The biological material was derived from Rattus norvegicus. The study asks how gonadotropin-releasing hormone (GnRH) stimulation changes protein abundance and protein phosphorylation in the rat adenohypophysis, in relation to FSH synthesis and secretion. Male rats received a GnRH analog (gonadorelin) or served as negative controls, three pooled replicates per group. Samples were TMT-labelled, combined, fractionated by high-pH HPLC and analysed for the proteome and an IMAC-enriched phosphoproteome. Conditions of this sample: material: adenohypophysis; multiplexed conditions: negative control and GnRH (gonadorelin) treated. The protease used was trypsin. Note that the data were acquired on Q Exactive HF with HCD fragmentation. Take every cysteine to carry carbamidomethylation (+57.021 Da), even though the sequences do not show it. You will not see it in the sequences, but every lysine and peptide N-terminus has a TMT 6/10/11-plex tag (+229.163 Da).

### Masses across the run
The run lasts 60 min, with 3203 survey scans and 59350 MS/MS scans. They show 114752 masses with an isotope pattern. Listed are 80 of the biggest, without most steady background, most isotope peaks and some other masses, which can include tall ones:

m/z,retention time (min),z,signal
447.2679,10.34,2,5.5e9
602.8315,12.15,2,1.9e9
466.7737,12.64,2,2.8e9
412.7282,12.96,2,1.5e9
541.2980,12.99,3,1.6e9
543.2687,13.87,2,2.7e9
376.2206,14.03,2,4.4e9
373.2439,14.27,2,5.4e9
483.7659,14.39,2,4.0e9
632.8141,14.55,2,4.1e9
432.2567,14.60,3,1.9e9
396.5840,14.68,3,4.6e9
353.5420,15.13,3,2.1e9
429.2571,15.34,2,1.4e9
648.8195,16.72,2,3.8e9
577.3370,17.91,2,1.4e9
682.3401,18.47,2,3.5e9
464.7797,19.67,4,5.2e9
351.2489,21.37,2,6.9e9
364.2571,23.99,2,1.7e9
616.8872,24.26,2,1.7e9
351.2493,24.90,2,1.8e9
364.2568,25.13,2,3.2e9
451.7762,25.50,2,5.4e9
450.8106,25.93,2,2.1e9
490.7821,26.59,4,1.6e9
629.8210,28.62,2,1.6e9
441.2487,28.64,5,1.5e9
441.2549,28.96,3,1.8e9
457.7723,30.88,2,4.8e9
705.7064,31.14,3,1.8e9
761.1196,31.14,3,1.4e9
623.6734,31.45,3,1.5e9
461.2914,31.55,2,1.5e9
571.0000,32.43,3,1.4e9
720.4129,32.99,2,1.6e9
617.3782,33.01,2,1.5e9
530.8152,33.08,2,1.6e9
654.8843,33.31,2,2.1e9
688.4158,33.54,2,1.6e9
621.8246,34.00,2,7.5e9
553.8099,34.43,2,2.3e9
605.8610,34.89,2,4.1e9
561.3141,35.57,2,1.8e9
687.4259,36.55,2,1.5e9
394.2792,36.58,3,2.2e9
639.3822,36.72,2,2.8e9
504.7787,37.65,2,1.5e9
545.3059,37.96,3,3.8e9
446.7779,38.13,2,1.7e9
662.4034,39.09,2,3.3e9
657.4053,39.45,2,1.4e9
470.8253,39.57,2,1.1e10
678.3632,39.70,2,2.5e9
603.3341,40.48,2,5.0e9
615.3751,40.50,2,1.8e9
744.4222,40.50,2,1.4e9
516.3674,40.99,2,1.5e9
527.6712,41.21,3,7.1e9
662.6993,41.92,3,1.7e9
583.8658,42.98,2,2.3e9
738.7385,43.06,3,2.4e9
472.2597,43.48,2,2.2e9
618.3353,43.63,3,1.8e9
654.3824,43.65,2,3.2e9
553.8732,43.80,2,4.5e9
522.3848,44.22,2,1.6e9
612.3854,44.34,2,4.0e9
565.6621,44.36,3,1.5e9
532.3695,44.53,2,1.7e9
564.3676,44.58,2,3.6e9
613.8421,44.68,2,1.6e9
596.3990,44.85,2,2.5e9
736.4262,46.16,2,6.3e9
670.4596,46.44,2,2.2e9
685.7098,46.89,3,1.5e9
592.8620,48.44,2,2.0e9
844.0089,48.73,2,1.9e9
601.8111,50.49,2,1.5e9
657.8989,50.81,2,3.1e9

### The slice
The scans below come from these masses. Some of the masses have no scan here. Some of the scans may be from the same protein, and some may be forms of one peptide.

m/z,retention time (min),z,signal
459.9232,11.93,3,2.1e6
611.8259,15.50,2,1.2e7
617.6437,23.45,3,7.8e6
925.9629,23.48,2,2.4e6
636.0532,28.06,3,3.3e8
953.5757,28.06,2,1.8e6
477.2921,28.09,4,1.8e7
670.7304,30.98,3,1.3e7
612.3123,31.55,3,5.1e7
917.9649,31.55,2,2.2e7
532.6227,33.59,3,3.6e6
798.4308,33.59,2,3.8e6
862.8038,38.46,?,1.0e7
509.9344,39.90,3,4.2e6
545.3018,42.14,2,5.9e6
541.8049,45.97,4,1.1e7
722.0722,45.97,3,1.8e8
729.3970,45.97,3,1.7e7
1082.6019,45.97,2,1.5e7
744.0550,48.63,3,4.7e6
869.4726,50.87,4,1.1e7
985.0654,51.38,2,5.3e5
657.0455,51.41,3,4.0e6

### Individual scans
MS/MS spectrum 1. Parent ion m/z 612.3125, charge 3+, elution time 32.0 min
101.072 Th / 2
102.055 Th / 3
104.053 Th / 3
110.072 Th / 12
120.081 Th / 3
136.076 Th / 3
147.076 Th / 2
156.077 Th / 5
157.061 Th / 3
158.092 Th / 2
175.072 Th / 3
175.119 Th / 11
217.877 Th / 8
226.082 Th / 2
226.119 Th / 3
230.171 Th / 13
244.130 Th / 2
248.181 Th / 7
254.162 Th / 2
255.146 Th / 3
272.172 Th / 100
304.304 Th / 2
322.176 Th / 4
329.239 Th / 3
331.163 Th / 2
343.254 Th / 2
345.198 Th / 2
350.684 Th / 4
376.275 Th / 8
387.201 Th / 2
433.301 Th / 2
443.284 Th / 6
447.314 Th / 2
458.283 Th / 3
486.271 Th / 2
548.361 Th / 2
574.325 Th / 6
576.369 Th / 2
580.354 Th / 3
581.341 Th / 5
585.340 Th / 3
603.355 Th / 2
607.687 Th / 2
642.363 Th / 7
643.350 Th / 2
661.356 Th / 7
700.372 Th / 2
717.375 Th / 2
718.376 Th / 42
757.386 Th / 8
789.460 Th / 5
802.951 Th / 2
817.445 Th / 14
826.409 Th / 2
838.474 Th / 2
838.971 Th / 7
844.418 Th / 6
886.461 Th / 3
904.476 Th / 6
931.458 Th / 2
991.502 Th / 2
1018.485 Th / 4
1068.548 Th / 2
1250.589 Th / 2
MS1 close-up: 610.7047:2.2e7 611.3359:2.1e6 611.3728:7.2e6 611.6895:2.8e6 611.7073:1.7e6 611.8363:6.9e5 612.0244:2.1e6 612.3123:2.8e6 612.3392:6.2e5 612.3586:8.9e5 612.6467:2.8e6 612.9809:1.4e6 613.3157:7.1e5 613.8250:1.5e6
Fragment ions:
175.119	y1 +R
272.172	y2 +P
387.201	y3 +D
486.271	y4 +V
585.340	y5 +V
642.363	y6 +G
757.386	y7 +N[Deamidated]
844.418	y8 +S
931.458	y9 +S
1018.485	y10 +S
329.239	b1 +V
443.284	b2 +N
574.325	b3 +M
661.356	b4 +S
718.376	b5 +G
817.445	b6 +V
904.476	b7 +S
991.502	b8 +S
1250.589	b11 +SN[Deamidated]G
158.092	y1-NH3
254.162	y2-H2O
255.146	y2-NH3
826.409	y8-H2O
643.350	b4-H2O
700.372	b5-H2O
886.461	b7-H2O
147.076	int(SS-CO)
157.061	int(SS-H2O)
175.072	int(SS)
226.119	int(SGV-H2O)
244.130	int(SGV)
331.163	int(SGVS)
104.053	Imm-M
230.171	cleaved tag
Possible peptides:
- VNMSGVSSSN[Deamidated]GVVDPR	99%
From: RCG32122, isoform CRA_a (rCG_32122, A6JXL0)

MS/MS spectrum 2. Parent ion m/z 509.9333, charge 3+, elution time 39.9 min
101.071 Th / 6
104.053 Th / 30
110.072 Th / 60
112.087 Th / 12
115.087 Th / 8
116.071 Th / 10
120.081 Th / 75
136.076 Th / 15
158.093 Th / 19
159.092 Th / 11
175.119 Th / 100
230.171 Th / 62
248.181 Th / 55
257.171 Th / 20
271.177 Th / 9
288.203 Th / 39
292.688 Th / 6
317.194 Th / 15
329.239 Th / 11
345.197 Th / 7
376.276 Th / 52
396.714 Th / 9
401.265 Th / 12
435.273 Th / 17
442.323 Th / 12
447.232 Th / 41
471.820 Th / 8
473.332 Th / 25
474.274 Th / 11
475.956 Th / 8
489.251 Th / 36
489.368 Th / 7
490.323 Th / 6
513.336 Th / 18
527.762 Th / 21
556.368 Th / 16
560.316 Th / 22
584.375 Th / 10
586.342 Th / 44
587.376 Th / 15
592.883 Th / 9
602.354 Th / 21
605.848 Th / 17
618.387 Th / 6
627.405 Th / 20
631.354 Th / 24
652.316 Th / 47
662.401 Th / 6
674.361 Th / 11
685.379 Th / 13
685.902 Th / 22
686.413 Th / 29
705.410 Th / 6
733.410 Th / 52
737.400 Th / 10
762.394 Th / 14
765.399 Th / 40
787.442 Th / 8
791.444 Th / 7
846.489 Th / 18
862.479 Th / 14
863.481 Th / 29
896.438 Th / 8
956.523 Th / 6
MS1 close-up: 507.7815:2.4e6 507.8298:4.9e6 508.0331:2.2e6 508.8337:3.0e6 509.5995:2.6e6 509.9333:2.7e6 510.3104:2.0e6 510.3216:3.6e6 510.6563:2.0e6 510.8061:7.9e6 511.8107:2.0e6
Fragment ions:
175.119	y1 +R
447.232	y4 +GSQ
560.316	y5 +L
631.354	y6 +A
762.394	y7 +M
489.251	b3 +GSD
652.316	b4 +Y
765.399	b5 +L
896.438	b6 +M
158.093	y1-NH3
737.400	a5
101.071	Imm-Q
104.053	Imm-M
112.087	Imm-R-NH3
136.076	Imm-Y
230.171	cleaved tag
Possible peptides:
- GSDYLMALGSQR via the M+1 peak	90%
- RYQDFDWLR	5%
The fragments do not clearly separate these candidates.
From: Pyridoxal kinase (Pdxk, O35331)

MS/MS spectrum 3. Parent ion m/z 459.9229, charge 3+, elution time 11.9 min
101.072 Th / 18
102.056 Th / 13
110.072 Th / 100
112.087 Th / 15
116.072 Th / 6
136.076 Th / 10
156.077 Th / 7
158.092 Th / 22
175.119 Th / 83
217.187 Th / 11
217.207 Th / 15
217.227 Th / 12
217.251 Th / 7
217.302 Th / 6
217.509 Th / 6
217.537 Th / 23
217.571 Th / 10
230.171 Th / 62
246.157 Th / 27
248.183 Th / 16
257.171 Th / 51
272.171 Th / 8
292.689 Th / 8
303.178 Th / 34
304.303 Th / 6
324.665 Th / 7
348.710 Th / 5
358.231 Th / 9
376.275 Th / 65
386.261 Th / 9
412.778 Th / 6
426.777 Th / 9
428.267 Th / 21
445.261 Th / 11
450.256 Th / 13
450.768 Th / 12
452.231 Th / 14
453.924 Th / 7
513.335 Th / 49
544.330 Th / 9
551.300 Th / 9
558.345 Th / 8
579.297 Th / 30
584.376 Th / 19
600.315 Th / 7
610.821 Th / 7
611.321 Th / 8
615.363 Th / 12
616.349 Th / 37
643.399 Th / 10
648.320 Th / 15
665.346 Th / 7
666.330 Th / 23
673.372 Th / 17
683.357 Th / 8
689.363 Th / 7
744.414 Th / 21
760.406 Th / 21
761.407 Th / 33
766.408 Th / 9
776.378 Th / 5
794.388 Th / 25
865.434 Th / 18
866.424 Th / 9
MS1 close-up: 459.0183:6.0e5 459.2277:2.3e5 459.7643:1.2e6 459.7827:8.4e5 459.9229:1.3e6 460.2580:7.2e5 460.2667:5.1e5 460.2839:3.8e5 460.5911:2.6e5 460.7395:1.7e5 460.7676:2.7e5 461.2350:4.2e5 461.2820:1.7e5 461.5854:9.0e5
Fragment ions:
376.275	y1 +K
513.335	y2 +H
257.171	y2^2
584.376	y3 +A
292.689	y3^2
450.256	b2 +GY
579.297	b3 +E
666.330	b4 +S
794.388	b5 +Q
648.320	b4-H2O
776.378	b5-H2O
551.300	a3
453.924	p-H2O^3
101.072	Imm-Q
102.056	Imm-E
110.072	Imm-H
136.076	Imm-Y
230.171	cleaved tag
Possible peptides:
- GYESQAHK	99%
From: Dolichyl pyrophosphate Man9GlcNAc2 alpha-1,3-glucosyltransferase (Alg6, Q3T1L5)

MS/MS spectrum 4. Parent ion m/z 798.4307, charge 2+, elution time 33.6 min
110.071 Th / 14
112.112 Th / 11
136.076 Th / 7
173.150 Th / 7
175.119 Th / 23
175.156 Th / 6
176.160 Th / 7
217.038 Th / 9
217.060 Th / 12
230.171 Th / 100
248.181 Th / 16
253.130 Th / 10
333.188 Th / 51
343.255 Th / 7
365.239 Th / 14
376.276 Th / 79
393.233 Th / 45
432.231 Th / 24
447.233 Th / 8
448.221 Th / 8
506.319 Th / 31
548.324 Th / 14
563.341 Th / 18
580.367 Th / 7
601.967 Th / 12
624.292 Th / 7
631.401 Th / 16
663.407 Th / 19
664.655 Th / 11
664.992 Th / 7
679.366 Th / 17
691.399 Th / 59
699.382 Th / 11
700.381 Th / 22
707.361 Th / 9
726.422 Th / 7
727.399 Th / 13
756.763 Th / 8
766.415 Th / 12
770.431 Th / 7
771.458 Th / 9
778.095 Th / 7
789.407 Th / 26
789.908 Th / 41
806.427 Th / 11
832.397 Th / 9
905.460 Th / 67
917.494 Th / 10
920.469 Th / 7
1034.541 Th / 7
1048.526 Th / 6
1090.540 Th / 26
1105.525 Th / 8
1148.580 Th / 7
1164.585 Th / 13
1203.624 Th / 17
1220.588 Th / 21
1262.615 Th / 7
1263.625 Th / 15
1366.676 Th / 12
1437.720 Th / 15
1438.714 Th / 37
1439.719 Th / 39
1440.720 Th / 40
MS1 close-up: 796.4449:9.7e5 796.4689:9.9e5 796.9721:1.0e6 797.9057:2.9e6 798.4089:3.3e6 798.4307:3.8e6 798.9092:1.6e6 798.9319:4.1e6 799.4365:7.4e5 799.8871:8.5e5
Fragment ions:
376.276	y1 +K
548.324	y3 +GD
679.366	y4 +M
905.460	y6 +PE
1090.540	y8 +GQ
1203.624	y9 +L
393.233	b1 +Y
506.319	b2 +L
563.341	b3 +G
691.399	b4 +Q
917.494	b6 +PE
1048.526	b7 +M
1220.588	b9 +GD
365.239	a1
663.407	a4
789.908	p-NH3^2
136.076	Imm-Y
230.171	cleaved tag
Possible peptides:
- YLGQPEMGDK	99%
From: Mediator of RNA polymerase II transcription subunit 18 (Med18, B0BN39)

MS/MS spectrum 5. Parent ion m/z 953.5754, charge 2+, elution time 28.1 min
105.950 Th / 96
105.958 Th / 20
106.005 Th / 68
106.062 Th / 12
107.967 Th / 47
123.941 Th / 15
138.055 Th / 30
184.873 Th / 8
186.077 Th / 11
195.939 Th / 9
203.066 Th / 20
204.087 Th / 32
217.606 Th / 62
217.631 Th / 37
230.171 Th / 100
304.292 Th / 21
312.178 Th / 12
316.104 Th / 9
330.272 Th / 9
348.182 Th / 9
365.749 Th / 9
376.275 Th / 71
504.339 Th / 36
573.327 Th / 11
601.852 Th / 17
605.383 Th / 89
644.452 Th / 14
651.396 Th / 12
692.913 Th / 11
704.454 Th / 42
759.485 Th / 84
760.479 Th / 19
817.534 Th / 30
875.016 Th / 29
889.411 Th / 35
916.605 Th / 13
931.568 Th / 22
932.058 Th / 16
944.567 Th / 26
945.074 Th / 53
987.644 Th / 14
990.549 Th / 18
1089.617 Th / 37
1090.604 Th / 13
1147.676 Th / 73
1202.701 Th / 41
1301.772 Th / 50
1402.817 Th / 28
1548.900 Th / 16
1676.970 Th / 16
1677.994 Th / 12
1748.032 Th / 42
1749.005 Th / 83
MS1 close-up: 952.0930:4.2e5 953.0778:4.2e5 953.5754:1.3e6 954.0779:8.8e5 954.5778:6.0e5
Fragment ions:
376.275	y1 +K
504.339	y2 +Q
605.383	y3 +T
704.454	y4 +V
817.534	y5 +I
916.605	y6 +V
987.644	y7 +A
1147.676	y8 +C
644.452	b2 +GK
759.485	b3 +D
990.549	b5 +CA
1089.617	b6 +V
1202.701	b7 +I
601.852	b7^2
1301.772	b8 +V
651.396	b8^2
1402.817	b9 +T
692.913	b9-H2O^2
944.567	p-H2O^2
945.074	p-NH3^2
230.171	cleaved tag
Possible peptides:
- GKDCAVIVTQK	99%
From: Proteasome subunit alpha type-6 (Psma6, P60901)

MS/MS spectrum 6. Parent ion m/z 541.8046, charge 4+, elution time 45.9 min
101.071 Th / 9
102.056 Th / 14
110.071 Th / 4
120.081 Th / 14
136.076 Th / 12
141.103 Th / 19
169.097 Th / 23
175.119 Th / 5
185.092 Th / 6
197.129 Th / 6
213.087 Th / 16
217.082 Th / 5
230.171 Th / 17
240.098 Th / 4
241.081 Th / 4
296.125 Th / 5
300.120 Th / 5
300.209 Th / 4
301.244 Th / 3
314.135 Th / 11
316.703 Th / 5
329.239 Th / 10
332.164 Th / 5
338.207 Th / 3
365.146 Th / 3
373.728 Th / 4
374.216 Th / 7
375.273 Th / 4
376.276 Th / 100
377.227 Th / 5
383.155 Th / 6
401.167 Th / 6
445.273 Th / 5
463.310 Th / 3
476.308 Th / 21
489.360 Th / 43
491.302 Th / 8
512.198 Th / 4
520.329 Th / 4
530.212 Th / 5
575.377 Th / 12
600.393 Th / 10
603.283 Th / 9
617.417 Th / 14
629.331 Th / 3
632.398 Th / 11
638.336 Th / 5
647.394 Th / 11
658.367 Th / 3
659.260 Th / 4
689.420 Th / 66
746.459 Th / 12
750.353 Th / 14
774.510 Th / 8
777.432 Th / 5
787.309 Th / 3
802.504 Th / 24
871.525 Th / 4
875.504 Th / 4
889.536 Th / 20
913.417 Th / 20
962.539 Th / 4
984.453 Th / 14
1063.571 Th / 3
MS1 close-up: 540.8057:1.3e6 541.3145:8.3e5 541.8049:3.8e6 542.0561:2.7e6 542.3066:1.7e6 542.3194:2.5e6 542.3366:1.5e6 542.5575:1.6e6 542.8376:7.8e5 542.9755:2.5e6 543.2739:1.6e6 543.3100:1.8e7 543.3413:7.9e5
Fragment ions:
376.276	y1 +K
489.360	y2 +I
617.417	y3 +Q
746.459	y4 +E
875.504	y5 +E
962.539	y6 +S
638.336	y9^2 +PDT
329.239	b1 +V
476.308	b2 +F
575.377	b3 +V
632.398	b4 +G
689.420	b5 +G
802.504	b6 +L
889.536	b7 +S
600.393	y3-NH3
629.331	y9-H2O^2
871.525	b7-H2O
301.244	a1
774.510	a6
185.092	int(SP)
213.087	int(PD)
217.082	int(DT)
296.125	int(PDT-H2O)
300.120	int(SPD)
314.135	int(PDT)
401.167	int(SPDT)
530.212	int(PDTSE)
101.071	Imm-Q
102.056	Imm-E
120.081	Imm-F
230.171	cleaved tag
Possible peptides:
- VFVGGLSPDTSEEQIK	99%
From: Heterogeneous nuclear ribonucleoprotein D-like (Hnrnpdl, Q3SWU3)

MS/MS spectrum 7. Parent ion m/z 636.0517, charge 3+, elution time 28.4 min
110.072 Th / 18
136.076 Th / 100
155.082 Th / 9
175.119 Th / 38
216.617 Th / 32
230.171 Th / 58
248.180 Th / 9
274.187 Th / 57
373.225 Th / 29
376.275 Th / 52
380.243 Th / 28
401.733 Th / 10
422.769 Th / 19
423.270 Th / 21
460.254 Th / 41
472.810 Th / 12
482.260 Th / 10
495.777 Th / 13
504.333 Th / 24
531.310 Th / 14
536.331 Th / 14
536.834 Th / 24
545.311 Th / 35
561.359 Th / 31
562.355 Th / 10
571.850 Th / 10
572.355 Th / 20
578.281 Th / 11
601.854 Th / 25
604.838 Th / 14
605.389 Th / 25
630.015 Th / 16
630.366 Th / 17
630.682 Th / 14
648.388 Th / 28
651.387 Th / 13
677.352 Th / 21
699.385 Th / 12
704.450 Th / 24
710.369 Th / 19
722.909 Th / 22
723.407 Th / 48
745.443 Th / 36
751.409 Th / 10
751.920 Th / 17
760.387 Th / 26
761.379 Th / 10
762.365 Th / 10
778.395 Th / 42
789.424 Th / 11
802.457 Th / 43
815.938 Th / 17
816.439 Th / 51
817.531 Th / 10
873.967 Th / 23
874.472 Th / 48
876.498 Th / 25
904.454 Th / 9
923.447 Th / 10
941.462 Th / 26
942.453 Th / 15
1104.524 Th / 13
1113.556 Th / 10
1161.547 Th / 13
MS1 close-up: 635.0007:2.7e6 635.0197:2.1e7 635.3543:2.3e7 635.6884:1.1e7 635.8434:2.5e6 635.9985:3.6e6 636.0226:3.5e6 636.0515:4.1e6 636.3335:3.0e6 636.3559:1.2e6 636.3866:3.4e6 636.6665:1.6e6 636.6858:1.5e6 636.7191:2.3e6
The same neutral mass as scan 5, in a different charge state and at about the same time. The peaks in common include scan 5's b7^2, b8^2, y1, y2, y3, y4 and y5.
Fragment ions:
376.275	y1 +K
504.333	y2 +Q
605.389	y3 +T
704.450	y4 +V
817.531	y5 +I
380.243	b3^2 +GKD
460.254	b4^2 +C
495.777	b5^2 +A
545.311	b6^2 +V
601.854	b7^2 +I
651.387	b8^2 +V
230.171	cleaved tag
Possible peptides:
- GKDCAVIVTQK	99%
From: Proteasome subunit alpha type-6 (Psma6, P60901)

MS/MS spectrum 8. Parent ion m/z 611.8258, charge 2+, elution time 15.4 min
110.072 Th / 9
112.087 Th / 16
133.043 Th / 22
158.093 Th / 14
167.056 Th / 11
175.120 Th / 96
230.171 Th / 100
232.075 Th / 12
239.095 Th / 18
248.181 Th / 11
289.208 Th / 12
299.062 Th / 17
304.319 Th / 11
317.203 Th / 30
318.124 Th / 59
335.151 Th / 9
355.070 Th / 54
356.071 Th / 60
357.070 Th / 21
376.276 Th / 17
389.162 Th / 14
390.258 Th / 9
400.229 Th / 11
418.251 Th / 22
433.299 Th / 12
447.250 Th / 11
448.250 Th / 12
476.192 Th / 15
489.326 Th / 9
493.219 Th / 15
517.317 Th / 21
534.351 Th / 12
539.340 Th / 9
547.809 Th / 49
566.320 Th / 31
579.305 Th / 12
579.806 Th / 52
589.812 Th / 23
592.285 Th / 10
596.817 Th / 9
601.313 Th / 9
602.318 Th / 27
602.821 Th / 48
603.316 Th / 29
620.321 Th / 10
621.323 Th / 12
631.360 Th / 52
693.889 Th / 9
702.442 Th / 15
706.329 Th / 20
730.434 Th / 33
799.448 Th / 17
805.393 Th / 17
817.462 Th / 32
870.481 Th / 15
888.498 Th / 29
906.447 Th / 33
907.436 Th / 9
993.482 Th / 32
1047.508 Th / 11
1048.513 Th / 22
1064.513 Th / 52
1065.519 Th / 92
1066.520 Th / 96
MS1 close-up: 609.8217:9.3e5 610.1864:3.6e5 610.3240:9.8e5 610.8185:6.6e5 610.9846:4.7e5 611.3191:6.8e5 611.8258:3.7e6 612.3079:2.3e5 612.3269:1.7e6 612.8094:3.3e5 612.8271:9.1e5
Fragment ions:
175.120	y1 +R
335.151	y2 +C
493.219	y4 +SA
592.285	y5 +V
706.329	y6 +N
805.393	y7 +V
906.447	y8 +T
317.203	b1 +S
418.251	b2 +T
517.317	b3 +V
631.360	b4 +N
730.434	b5 +V
817.462	b6 +S
888.498	b7 +A
1048.513	b8 +C
158.093	y1-NH3
318.124	y2-NH3
389.162	y3-NH3
476.192	y4-NH3
799.448	b6-H2O
870.481	b7-H2O
289.208	a1
390.258	a2
489.326	a3
602.821	p-H2O^2
603.316	p-NH3^2
232.075	int(AC)
112.087	Imm-R-NH3
133.043	Imm-C(cam)
230.171	cleaved tag
Possible peptides:
- STVNVSACR	99%
From: High mobility group nucleosome-binding domain-containing protein 3 (Hmgn3, M0R953)

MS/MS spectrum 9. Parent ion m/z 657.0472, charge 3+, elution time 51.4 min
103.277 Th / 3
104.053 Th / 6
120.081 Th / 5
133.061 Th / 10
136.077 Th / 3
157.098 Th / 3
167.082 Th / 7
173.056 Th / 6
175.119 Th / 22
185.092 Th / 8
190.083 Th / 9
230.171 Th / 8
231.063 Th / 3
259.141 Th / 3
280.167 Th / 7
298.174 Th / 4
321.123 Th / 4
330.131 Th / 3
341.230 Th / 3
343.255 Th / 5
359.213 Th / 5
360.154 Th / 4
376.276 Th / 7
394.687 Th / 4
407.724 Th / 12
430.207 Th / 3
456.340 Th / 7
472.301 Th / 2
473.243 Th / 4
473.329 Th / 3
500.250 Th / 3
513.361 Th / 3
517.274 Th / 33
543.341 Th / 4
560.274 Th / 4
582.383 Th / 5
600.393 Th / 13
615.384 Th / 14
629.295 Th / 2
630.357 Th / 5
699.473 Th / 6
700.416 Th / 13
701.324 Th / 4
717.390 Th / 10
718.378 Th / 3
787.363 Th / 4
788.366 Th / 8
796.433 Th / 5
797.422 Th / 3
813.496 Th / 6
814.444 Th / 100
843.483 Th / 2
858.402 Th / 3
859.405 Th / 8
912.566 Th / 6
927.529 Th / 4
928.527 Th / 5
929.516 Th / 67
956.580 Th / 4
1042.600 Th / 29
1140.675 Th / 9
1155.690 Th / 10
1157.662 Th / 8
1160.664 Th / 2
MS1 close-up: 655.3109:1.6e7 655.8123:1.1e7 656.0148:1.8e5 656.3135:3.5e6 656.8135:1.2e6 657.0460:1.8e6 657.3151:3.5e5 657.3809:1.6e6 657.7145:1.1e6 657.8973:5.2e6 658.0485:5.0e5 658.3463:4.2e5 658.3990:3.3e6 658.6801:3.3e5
Fragment ions:
175.119	y1 +R
517.274	y5
259.141	y5^2
630.357	y6 +L
717.390	y7 +S
814.444	y8 +P
407.724	y8^2
927.529	y9 +L
343.255	b1 +L
456.340	b2 +I
513.361	b3 +G
600.393	b4 +S
929.516	b7 +VDD
1042.600	b8 +L
1155.690	b9 +L
500.250	y5-NH3
796.433	y8-H2O
797.422	y8-NH3
582.383	b4-H2O
157.098	int(PS-CO)
167.082	int(PS-H2O)
185.092	int(PS)
231.063	int(DD)
280.167	int(LPS-H2O)
298.174	int(LPS)
330.131	int(VDD)
230.171	cleaved tag
928.527	y9 13C
Possible peptides:
- LIGSVDDLLPSLPASSR	99%
From: Protein-tyrosine kinase 2-beta (Ptk2b, P70600)
Probable second peptide in the scan: EIIDLVLDR (2+), giving b2 472.301, y5 615.384, b5 813.496, b6 912.566, y8 956.580, b8 1140.675

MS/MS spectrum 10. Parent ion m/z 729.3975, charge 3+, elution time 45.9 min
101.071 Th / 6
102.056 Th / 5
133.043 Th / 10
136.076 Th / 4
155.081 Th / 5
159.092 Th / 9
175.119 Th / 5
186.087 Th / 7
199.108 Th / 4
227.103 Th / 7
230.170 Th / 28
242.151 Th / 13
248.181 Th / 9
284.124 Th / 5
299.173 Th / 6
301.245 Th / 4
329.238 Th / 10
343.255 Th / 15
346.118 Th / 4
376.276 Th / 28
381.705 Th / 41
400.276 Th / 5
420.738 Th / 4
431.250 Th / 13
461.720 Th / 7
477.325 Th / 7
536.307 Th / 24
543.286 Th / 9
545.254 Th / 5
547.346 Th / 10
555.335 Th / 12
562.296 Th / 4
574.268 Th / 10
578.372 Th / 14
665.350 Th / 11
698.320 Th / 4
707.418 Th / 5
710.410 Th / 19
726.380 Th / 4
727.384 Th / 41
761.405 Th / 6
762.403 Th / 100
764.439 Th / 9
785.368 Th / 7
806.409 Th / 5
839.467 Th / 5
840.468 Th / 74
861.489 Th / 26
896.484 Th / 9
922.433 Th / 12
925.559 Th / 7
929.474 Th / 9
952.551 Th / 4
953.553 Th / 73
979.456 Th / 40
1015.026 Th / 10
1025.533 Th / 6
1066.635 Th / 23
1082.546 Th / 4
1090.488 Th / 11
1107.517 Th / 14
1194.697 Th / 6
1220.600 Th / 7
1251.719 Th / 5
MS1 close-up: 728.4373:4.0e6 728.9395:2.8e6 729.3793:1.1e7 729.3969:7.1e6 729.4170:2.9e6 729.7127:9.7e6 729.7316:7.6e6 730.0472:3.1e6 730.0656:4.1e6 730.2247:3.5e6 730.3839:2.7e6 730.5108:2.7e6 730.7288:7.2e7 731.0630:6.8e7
Fragment ions: none made
Possible peptides: unidentified

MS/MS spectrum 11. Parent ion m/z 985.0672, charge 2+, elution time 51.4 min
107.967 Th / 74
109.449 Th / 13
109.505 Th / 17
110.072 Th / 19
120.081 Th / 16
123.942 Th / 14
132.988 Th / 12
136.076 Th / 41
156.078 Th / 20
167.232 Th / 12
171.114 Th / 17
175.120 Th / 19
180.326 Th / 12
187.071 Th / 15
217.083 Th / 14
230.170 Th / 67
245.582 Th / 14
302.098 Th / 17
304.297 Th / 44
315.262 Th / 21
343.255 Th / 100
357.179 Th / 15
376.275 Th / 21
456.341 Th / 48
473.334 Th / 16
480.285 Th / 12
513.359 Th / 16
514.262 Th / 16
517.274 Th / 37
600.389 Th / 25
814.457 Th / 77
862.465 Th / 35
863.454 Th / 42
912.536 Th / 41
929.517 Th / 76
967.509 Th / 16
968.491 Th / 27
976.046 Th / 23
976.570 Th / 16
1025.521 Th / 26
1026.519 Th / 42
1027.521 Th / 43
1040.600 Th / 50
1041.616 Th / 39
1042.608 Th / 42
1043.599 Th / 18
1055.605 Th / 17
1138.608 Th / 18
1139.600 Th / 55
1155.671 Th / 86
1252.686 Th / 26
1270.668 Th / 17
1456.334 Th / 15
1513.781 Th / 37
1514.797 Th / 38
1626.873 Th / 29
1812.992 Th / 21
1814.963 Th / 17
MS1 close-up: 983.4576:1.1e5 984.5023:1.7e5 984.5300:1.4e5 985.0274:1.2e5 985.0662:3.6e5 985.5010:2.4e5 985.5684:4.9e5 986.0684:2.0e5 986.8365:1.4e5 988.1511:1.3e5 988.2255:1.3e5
Same neutral mass as scan 9, at another charge and at about the same time. Shared peaks include that scan's b3, b4, b7, b8, b9, y1, y5 and y8.
Fragment ions:
175.120	y1 +R
517.274	y5
814.457	y8 +PSL
1040.600	y10 +LL
1270.668	y12 +DD
1513.781	y15 +GSV
1626.873	y16 +I
343.255	b1 +L
456.341	b2 +I
513.359	b3 +G
600.389	b4 +S
929.517	b7 +VDD
1042.608	b8 +L
1155.671	b9 +L
1138.608	y11-NH3
315.262	a1
976.046	p-H2O^2
171.114	int(IG)
230.170	cleaved tag
Possible peptides:
- LIGSVDDLLPSLPASSR	99%
From: Protein-tyrosine kinase 2-beta (Ptk2b, P70600)

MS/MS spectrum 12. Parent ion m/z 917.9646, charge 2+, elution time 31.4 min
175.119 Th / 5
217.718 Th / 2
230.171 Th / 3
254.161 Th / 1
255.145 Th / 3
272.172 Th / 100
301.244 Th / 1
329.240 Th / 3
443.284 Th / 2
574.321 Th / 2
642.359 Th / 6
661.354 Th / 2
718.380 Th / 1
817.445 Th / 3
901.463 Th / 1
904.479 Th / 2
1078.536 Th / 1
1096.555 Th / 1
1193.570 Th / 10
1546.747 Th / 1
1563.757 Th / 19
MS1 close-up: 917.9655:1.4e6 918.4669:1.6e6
Same neutral mass as scan 1, at another charge. The peaks in common include scan 1's b3, b4, b5, b6, b7, y1, y2 and y6.
Fragment ions:
175.119	y1 +R
272.172	y2 +P
642.359	y6
329.240	b1 +V
443.284	b2 +N
574.321	b3 +M
661.354	b4 +S
718.380	b5 +G
817.445	b6 +V
904.479	b7 +S
1078.536	b9 +SS
1193.570	b10 +N[Deamidated]
1563.757	b14
254.161	y2-H2O
255.145	y2-NH3
1546.747	b14-NH3
301.244	a1
230.171	cleaved tag
Possible peptides:
- VNMSGVSSSN[Deamidated]GVVDPR	99%
From: RCG32122, isoform CRA_a (rCG_32122, A6JXL0)

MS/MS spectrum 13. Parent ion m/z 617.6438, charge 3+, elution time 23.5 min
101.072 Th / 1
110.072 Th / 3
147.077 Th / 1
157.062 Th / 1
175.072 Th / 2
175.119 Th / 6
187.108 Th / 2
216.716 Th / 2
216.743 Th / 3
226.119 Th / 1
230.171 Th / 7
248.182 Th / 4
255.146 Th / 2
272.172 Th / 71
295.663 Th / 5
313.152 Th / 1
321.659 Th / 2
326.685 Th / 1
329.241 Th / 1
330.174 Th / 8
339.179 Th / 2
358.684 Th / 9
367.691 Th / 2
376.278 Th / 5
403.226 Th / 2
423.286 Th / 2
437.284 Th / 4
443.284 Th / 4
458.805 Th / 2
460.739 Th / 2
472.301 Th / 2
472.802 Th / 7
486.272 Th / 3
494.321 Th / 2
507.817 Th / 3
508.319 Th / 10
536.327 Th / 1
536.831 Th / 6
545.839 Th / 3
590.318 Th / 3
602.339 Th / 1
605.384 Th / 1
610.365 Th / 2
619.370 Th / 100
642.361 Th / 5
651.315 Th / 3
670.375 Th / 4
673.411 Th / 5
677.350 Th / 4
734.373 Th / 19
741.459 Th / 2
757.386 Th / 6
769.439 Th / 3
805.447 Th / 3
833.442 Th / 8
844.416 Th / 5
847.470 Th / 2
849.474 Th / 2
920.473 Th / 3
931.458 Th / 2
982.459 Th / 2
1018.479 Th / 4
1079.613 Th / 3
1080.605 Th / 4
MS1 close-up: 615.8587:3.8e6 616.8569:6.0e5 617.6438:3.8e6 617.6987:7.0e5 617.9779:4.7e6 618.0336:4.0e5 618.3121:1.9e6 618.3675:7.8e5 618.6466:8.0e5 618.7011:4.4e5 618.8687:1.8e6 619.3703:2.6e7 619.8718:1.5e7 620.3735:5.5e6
Compared with scan 1, the neutral mass is about 15.99 Da heavier. Recurring here: scan 1's y1, y2, y4, y6, y7, y8, y9 and y10. Moved by the same mass: that scan's b3 to 590.318, b4 to 677.350, b5 to 734.373, b6 to 833.442, b7 to 920.473.
Fragment ions:
175.119	y1 +R
272.172	y2 +P
486.272	y4 +VD
642.361	y6 +GV
757.386	y7 +N[Deamidated]
844.416	y8 +S
931.458	y9 +S
1018.479	y10 +S
329.241	b1 +V
443.284	b2 +N
590.318	b3 +M[Oxidation]
677.350	b4 +S
734.373	b5 +G
833.442	b6 +V
920.473	b7 +S
255.146	y2-NH3
670.375	b5-CH4SO
769.439	b6-CH4SO
805.447	a6
230.171	cleaved tag
Possible peptides:
- VNM[Oxidation]SGVSSSN[Deamidated]GVVDPR	99%
From: RCG32122, isoform CRA_a (rCG_32122, A6JXL0)

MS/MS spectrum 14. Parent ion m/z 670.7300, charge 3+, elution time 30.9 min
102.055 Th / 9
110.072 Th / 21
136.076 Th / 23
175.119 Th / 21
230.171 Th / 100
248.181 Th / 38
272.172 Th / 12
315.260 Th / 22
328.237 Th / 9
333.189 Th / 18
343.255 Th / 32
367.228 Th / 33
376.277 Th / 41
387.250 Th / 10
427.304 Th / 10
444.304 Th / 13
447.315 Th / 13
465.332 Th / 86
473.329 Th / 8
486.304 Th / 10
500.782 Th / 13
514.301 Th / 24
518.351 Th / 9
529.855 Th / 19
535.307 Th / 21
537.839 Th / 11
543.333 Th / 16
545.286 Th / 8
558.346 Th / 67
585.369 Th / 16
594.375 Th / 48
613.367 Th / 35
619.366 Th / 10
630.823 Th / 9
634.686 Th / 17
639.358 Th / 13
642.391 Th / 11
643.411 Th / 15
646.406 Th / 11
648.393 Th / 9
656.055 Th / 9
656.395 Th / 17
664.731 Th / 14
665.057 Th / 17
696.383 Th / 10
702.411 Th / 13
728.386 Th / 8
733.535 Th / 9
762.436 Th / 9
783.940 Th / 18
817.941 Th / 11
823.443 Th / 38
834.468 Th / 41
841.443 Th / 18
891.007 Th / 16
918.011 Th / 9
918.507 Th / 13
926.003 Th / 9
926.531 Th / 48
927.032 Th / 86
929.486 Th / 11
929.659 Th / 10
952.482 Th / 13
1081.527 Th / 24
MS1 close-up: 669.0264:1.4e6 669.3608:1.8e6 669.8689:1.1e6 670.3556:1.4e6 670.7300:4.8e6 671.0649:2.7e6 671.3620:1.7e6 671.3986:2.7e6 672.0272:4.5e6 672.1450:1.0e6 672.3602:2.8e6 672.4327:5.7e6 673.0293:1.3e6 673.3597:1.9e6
Fragment ions:
376.277	y1 +K
733.535	y2 +K
929.659	y4 +PV
465.332	y4^2
529.855	y5^2 +E
594.375	y6^2 +E
702.411	y8^2 +TD
783.940	y9^2 +Y
834.468	y10^2 +T
343.255	b1 +I
444.304	b2 +T
823.443	b5 +YTD
952.482	b6 +E
1081.527	b7 +E
585.369	y6-H2O^2
315.260	a1
664.731	p-H2O^3
665.057	p-NH3^3
102.055	Imm-E
136.076	Imm-Y
230.171	cleaved tag
Possible peptides:
- ITYTDEEPVKK	99%
From: Heterogeneous nuclear ribonucleoprotein D-like (Hnrnpdl, Q3SWU3)

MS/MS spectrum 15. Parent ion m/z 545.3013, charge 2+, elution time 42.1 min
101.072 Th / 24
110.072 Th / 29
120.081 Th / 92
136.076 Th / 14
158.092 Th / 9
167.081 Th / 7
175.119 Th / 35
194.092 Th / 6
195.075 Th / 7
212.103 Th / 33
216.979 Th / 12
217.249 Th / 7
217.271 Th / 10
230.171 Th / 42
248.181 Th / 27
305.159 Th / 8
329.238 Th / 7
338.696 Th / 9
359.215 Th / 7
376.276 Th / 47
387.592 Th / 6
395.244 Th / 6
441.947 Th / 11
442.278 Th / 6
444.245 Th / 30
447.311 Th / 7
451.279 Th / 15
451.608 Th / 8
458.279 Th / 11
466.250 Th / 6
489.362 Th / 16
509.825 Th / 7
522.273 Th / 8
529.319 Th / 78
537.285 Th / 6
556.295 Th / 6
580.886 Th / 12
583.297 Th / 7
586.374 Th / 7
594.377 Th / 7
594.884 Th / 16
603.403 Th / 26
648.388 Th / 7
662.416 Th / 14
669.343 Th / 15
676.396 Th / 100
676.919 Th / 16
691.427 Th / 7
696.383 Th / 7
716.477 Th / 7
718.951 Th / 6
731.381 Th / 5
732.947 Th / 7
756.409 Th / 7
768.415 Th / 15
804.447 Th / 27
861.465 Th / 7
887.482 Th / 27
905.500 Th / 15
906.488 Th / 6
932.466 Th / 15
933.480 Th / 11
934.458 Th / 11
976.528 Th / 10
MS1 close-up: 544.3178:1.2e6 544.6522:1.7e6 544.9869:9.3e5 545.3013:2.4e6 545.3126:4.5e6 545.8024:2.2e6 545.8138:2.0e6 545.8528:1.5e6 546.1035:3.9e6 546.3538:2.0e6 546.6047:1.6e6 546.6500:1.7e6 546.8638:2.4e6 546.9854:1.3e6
Fragment ions: none made
Possible peptides: no confident match

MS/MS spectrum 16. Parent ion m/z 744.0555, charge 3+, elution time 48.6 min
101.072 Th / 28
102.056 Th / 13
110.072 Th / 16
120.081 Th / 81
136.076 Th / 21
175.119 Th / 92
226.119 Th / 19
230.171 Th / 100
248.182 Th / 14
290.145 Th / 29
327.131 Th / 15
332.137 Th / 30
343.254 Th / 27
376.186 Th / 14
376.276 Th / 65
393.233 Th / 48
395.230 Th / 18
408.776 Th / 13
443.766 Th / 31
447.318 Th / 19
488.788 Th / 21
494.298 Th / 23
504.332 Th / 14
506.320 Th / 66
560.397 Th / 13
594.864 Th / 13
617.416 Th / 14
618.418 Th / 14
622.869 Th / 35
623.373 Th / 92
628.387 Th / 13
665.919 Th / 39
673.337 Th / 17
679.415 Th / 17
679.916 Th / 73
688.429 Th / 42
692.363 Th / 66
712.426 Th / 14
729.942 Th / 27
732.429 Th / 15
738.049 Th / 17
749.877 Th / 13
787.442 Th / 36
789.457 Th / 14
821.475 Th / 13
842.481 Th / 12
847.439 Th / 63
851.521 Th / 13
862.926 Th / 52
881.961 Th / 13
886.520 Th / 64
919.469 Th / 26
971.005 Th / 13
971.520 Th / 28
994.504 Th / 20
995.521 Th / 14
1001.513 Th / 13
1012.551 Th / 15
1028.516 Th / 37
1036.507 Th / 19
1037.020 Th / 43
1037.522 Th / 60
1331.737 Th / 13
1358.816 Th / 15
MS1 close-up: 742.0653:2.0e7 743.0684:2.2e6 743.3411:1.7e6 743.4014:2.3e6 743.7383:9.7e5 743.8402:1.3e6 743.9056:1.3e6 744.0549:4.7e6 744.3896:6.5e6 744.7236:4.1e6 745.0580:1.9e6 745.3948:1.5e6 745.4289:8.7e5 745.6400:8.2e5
Fragment ions:
175.119	y1 +R
290.145	y2 +D
488.788	y6^2
692.363	y9^2 +FME
749.877	y10^2 +D
862.926	y12^2 +PE
919.469	y13^2 +L
393.233	b1 +Y
506.320	b2 +L
847.439	b5 +PED
994.504	b6 +F
971.005	b12^2
1028.516	b13^2 +D
738.049	p-H2O^3
102.056	Imm-E
120.081	Imm-F
136.076	Imm-Y
230.171	cleaved tag
Possible peptides:
- YLPEDFMESLKEDR	99%
From: Protein-tyrosine kinase 2-beta (Ptk2b, P70600)

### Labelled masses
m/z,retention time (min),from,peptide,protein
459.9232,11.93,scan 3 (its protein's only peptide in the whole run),GYESQAHK,Alg6 (rests on one peptide)
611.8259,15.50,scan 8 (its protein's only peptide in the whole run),STVNVSACR,Hmgn3 (rests on one peptide)
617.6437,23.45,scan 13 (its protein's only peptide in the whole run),VNM[Oxidation]SGVSSSN[Deamidated]GVVDPR,"RCG32122, isoform CRA_a (A6JXL0) (rests on one peptide)"
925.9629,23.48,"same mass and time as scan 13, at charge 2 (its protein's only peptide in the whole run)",VNM[Oxidation]SGVSSSN[Deamidated]GVVDPR,"RCG32122, isoform CRA_a (A6JXL0) (rests on one peptide)"
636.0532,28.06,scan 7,GKDCAVIVTQK,Psma6
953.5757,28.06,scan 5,GKDCAVIVTQK,Psma6
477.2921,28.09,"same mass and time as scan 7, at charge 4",GKDCAVIVTQK,Psma6
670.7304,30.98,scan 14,ITYTDEEPVKK,Hnrnpdl
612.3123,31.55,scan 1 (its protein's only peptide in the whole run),VNMSGVSSSN[Deamidated]GVVDPR,"RCG32122, isoform CRA_a (A6JXL0) (rests on one peptide)"
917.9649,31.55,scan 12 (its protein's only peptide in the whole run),VNMSGVSSSN[Deamidated]GVVDPR,"RCG32122, isoform CRA_a (A6JXL0) (rests on one peptide)"
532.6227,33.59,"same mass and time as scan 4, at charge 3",YLGQPEMGDK,Med18
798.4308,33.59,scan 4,YLGQPEMGDK,Med18
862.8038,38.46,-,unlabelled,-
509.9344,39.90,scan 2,GSDYLMALGSQR via the M+1 peak,Pdxk
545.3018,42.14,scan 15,unlabelled,-
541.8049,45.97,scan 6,VFVGGLSPDTSEEQIK,Hnrnpdl
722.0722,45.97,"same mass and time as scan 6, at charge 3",VFVGGLSPDTSEEQIK,Hnrnpdl
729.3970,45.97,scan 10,unlabelled,-
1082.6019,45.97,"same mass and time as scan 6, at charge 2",VFVGGLSPDTSEEQIK,Hnrnpdl
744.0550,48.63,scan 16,YLPEDFMESLKEDR,Ptk2b
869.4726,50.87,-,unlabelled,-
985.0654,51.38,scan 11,LIGSVDDLLPSLPASSR,Ptk2b
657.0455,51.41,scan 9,LIGSVDDLLPSLPASSR,Ptk2b

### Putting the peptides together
- Scans 6 and 14: 2 peptides of Heterogeneous nuclear ribonucleoprotein D-like (Hnrnpdl, Q3SWU3). These scans cover residues 138-153 and 182-192 of its 322 residues.
- Scans 9, 11 and 16: 2 peptides of Protein-tyrosine kinase 2-beta (Ptk2b, P70600). These scans cover residues 135-148 and 920-936 of its 1009 residues.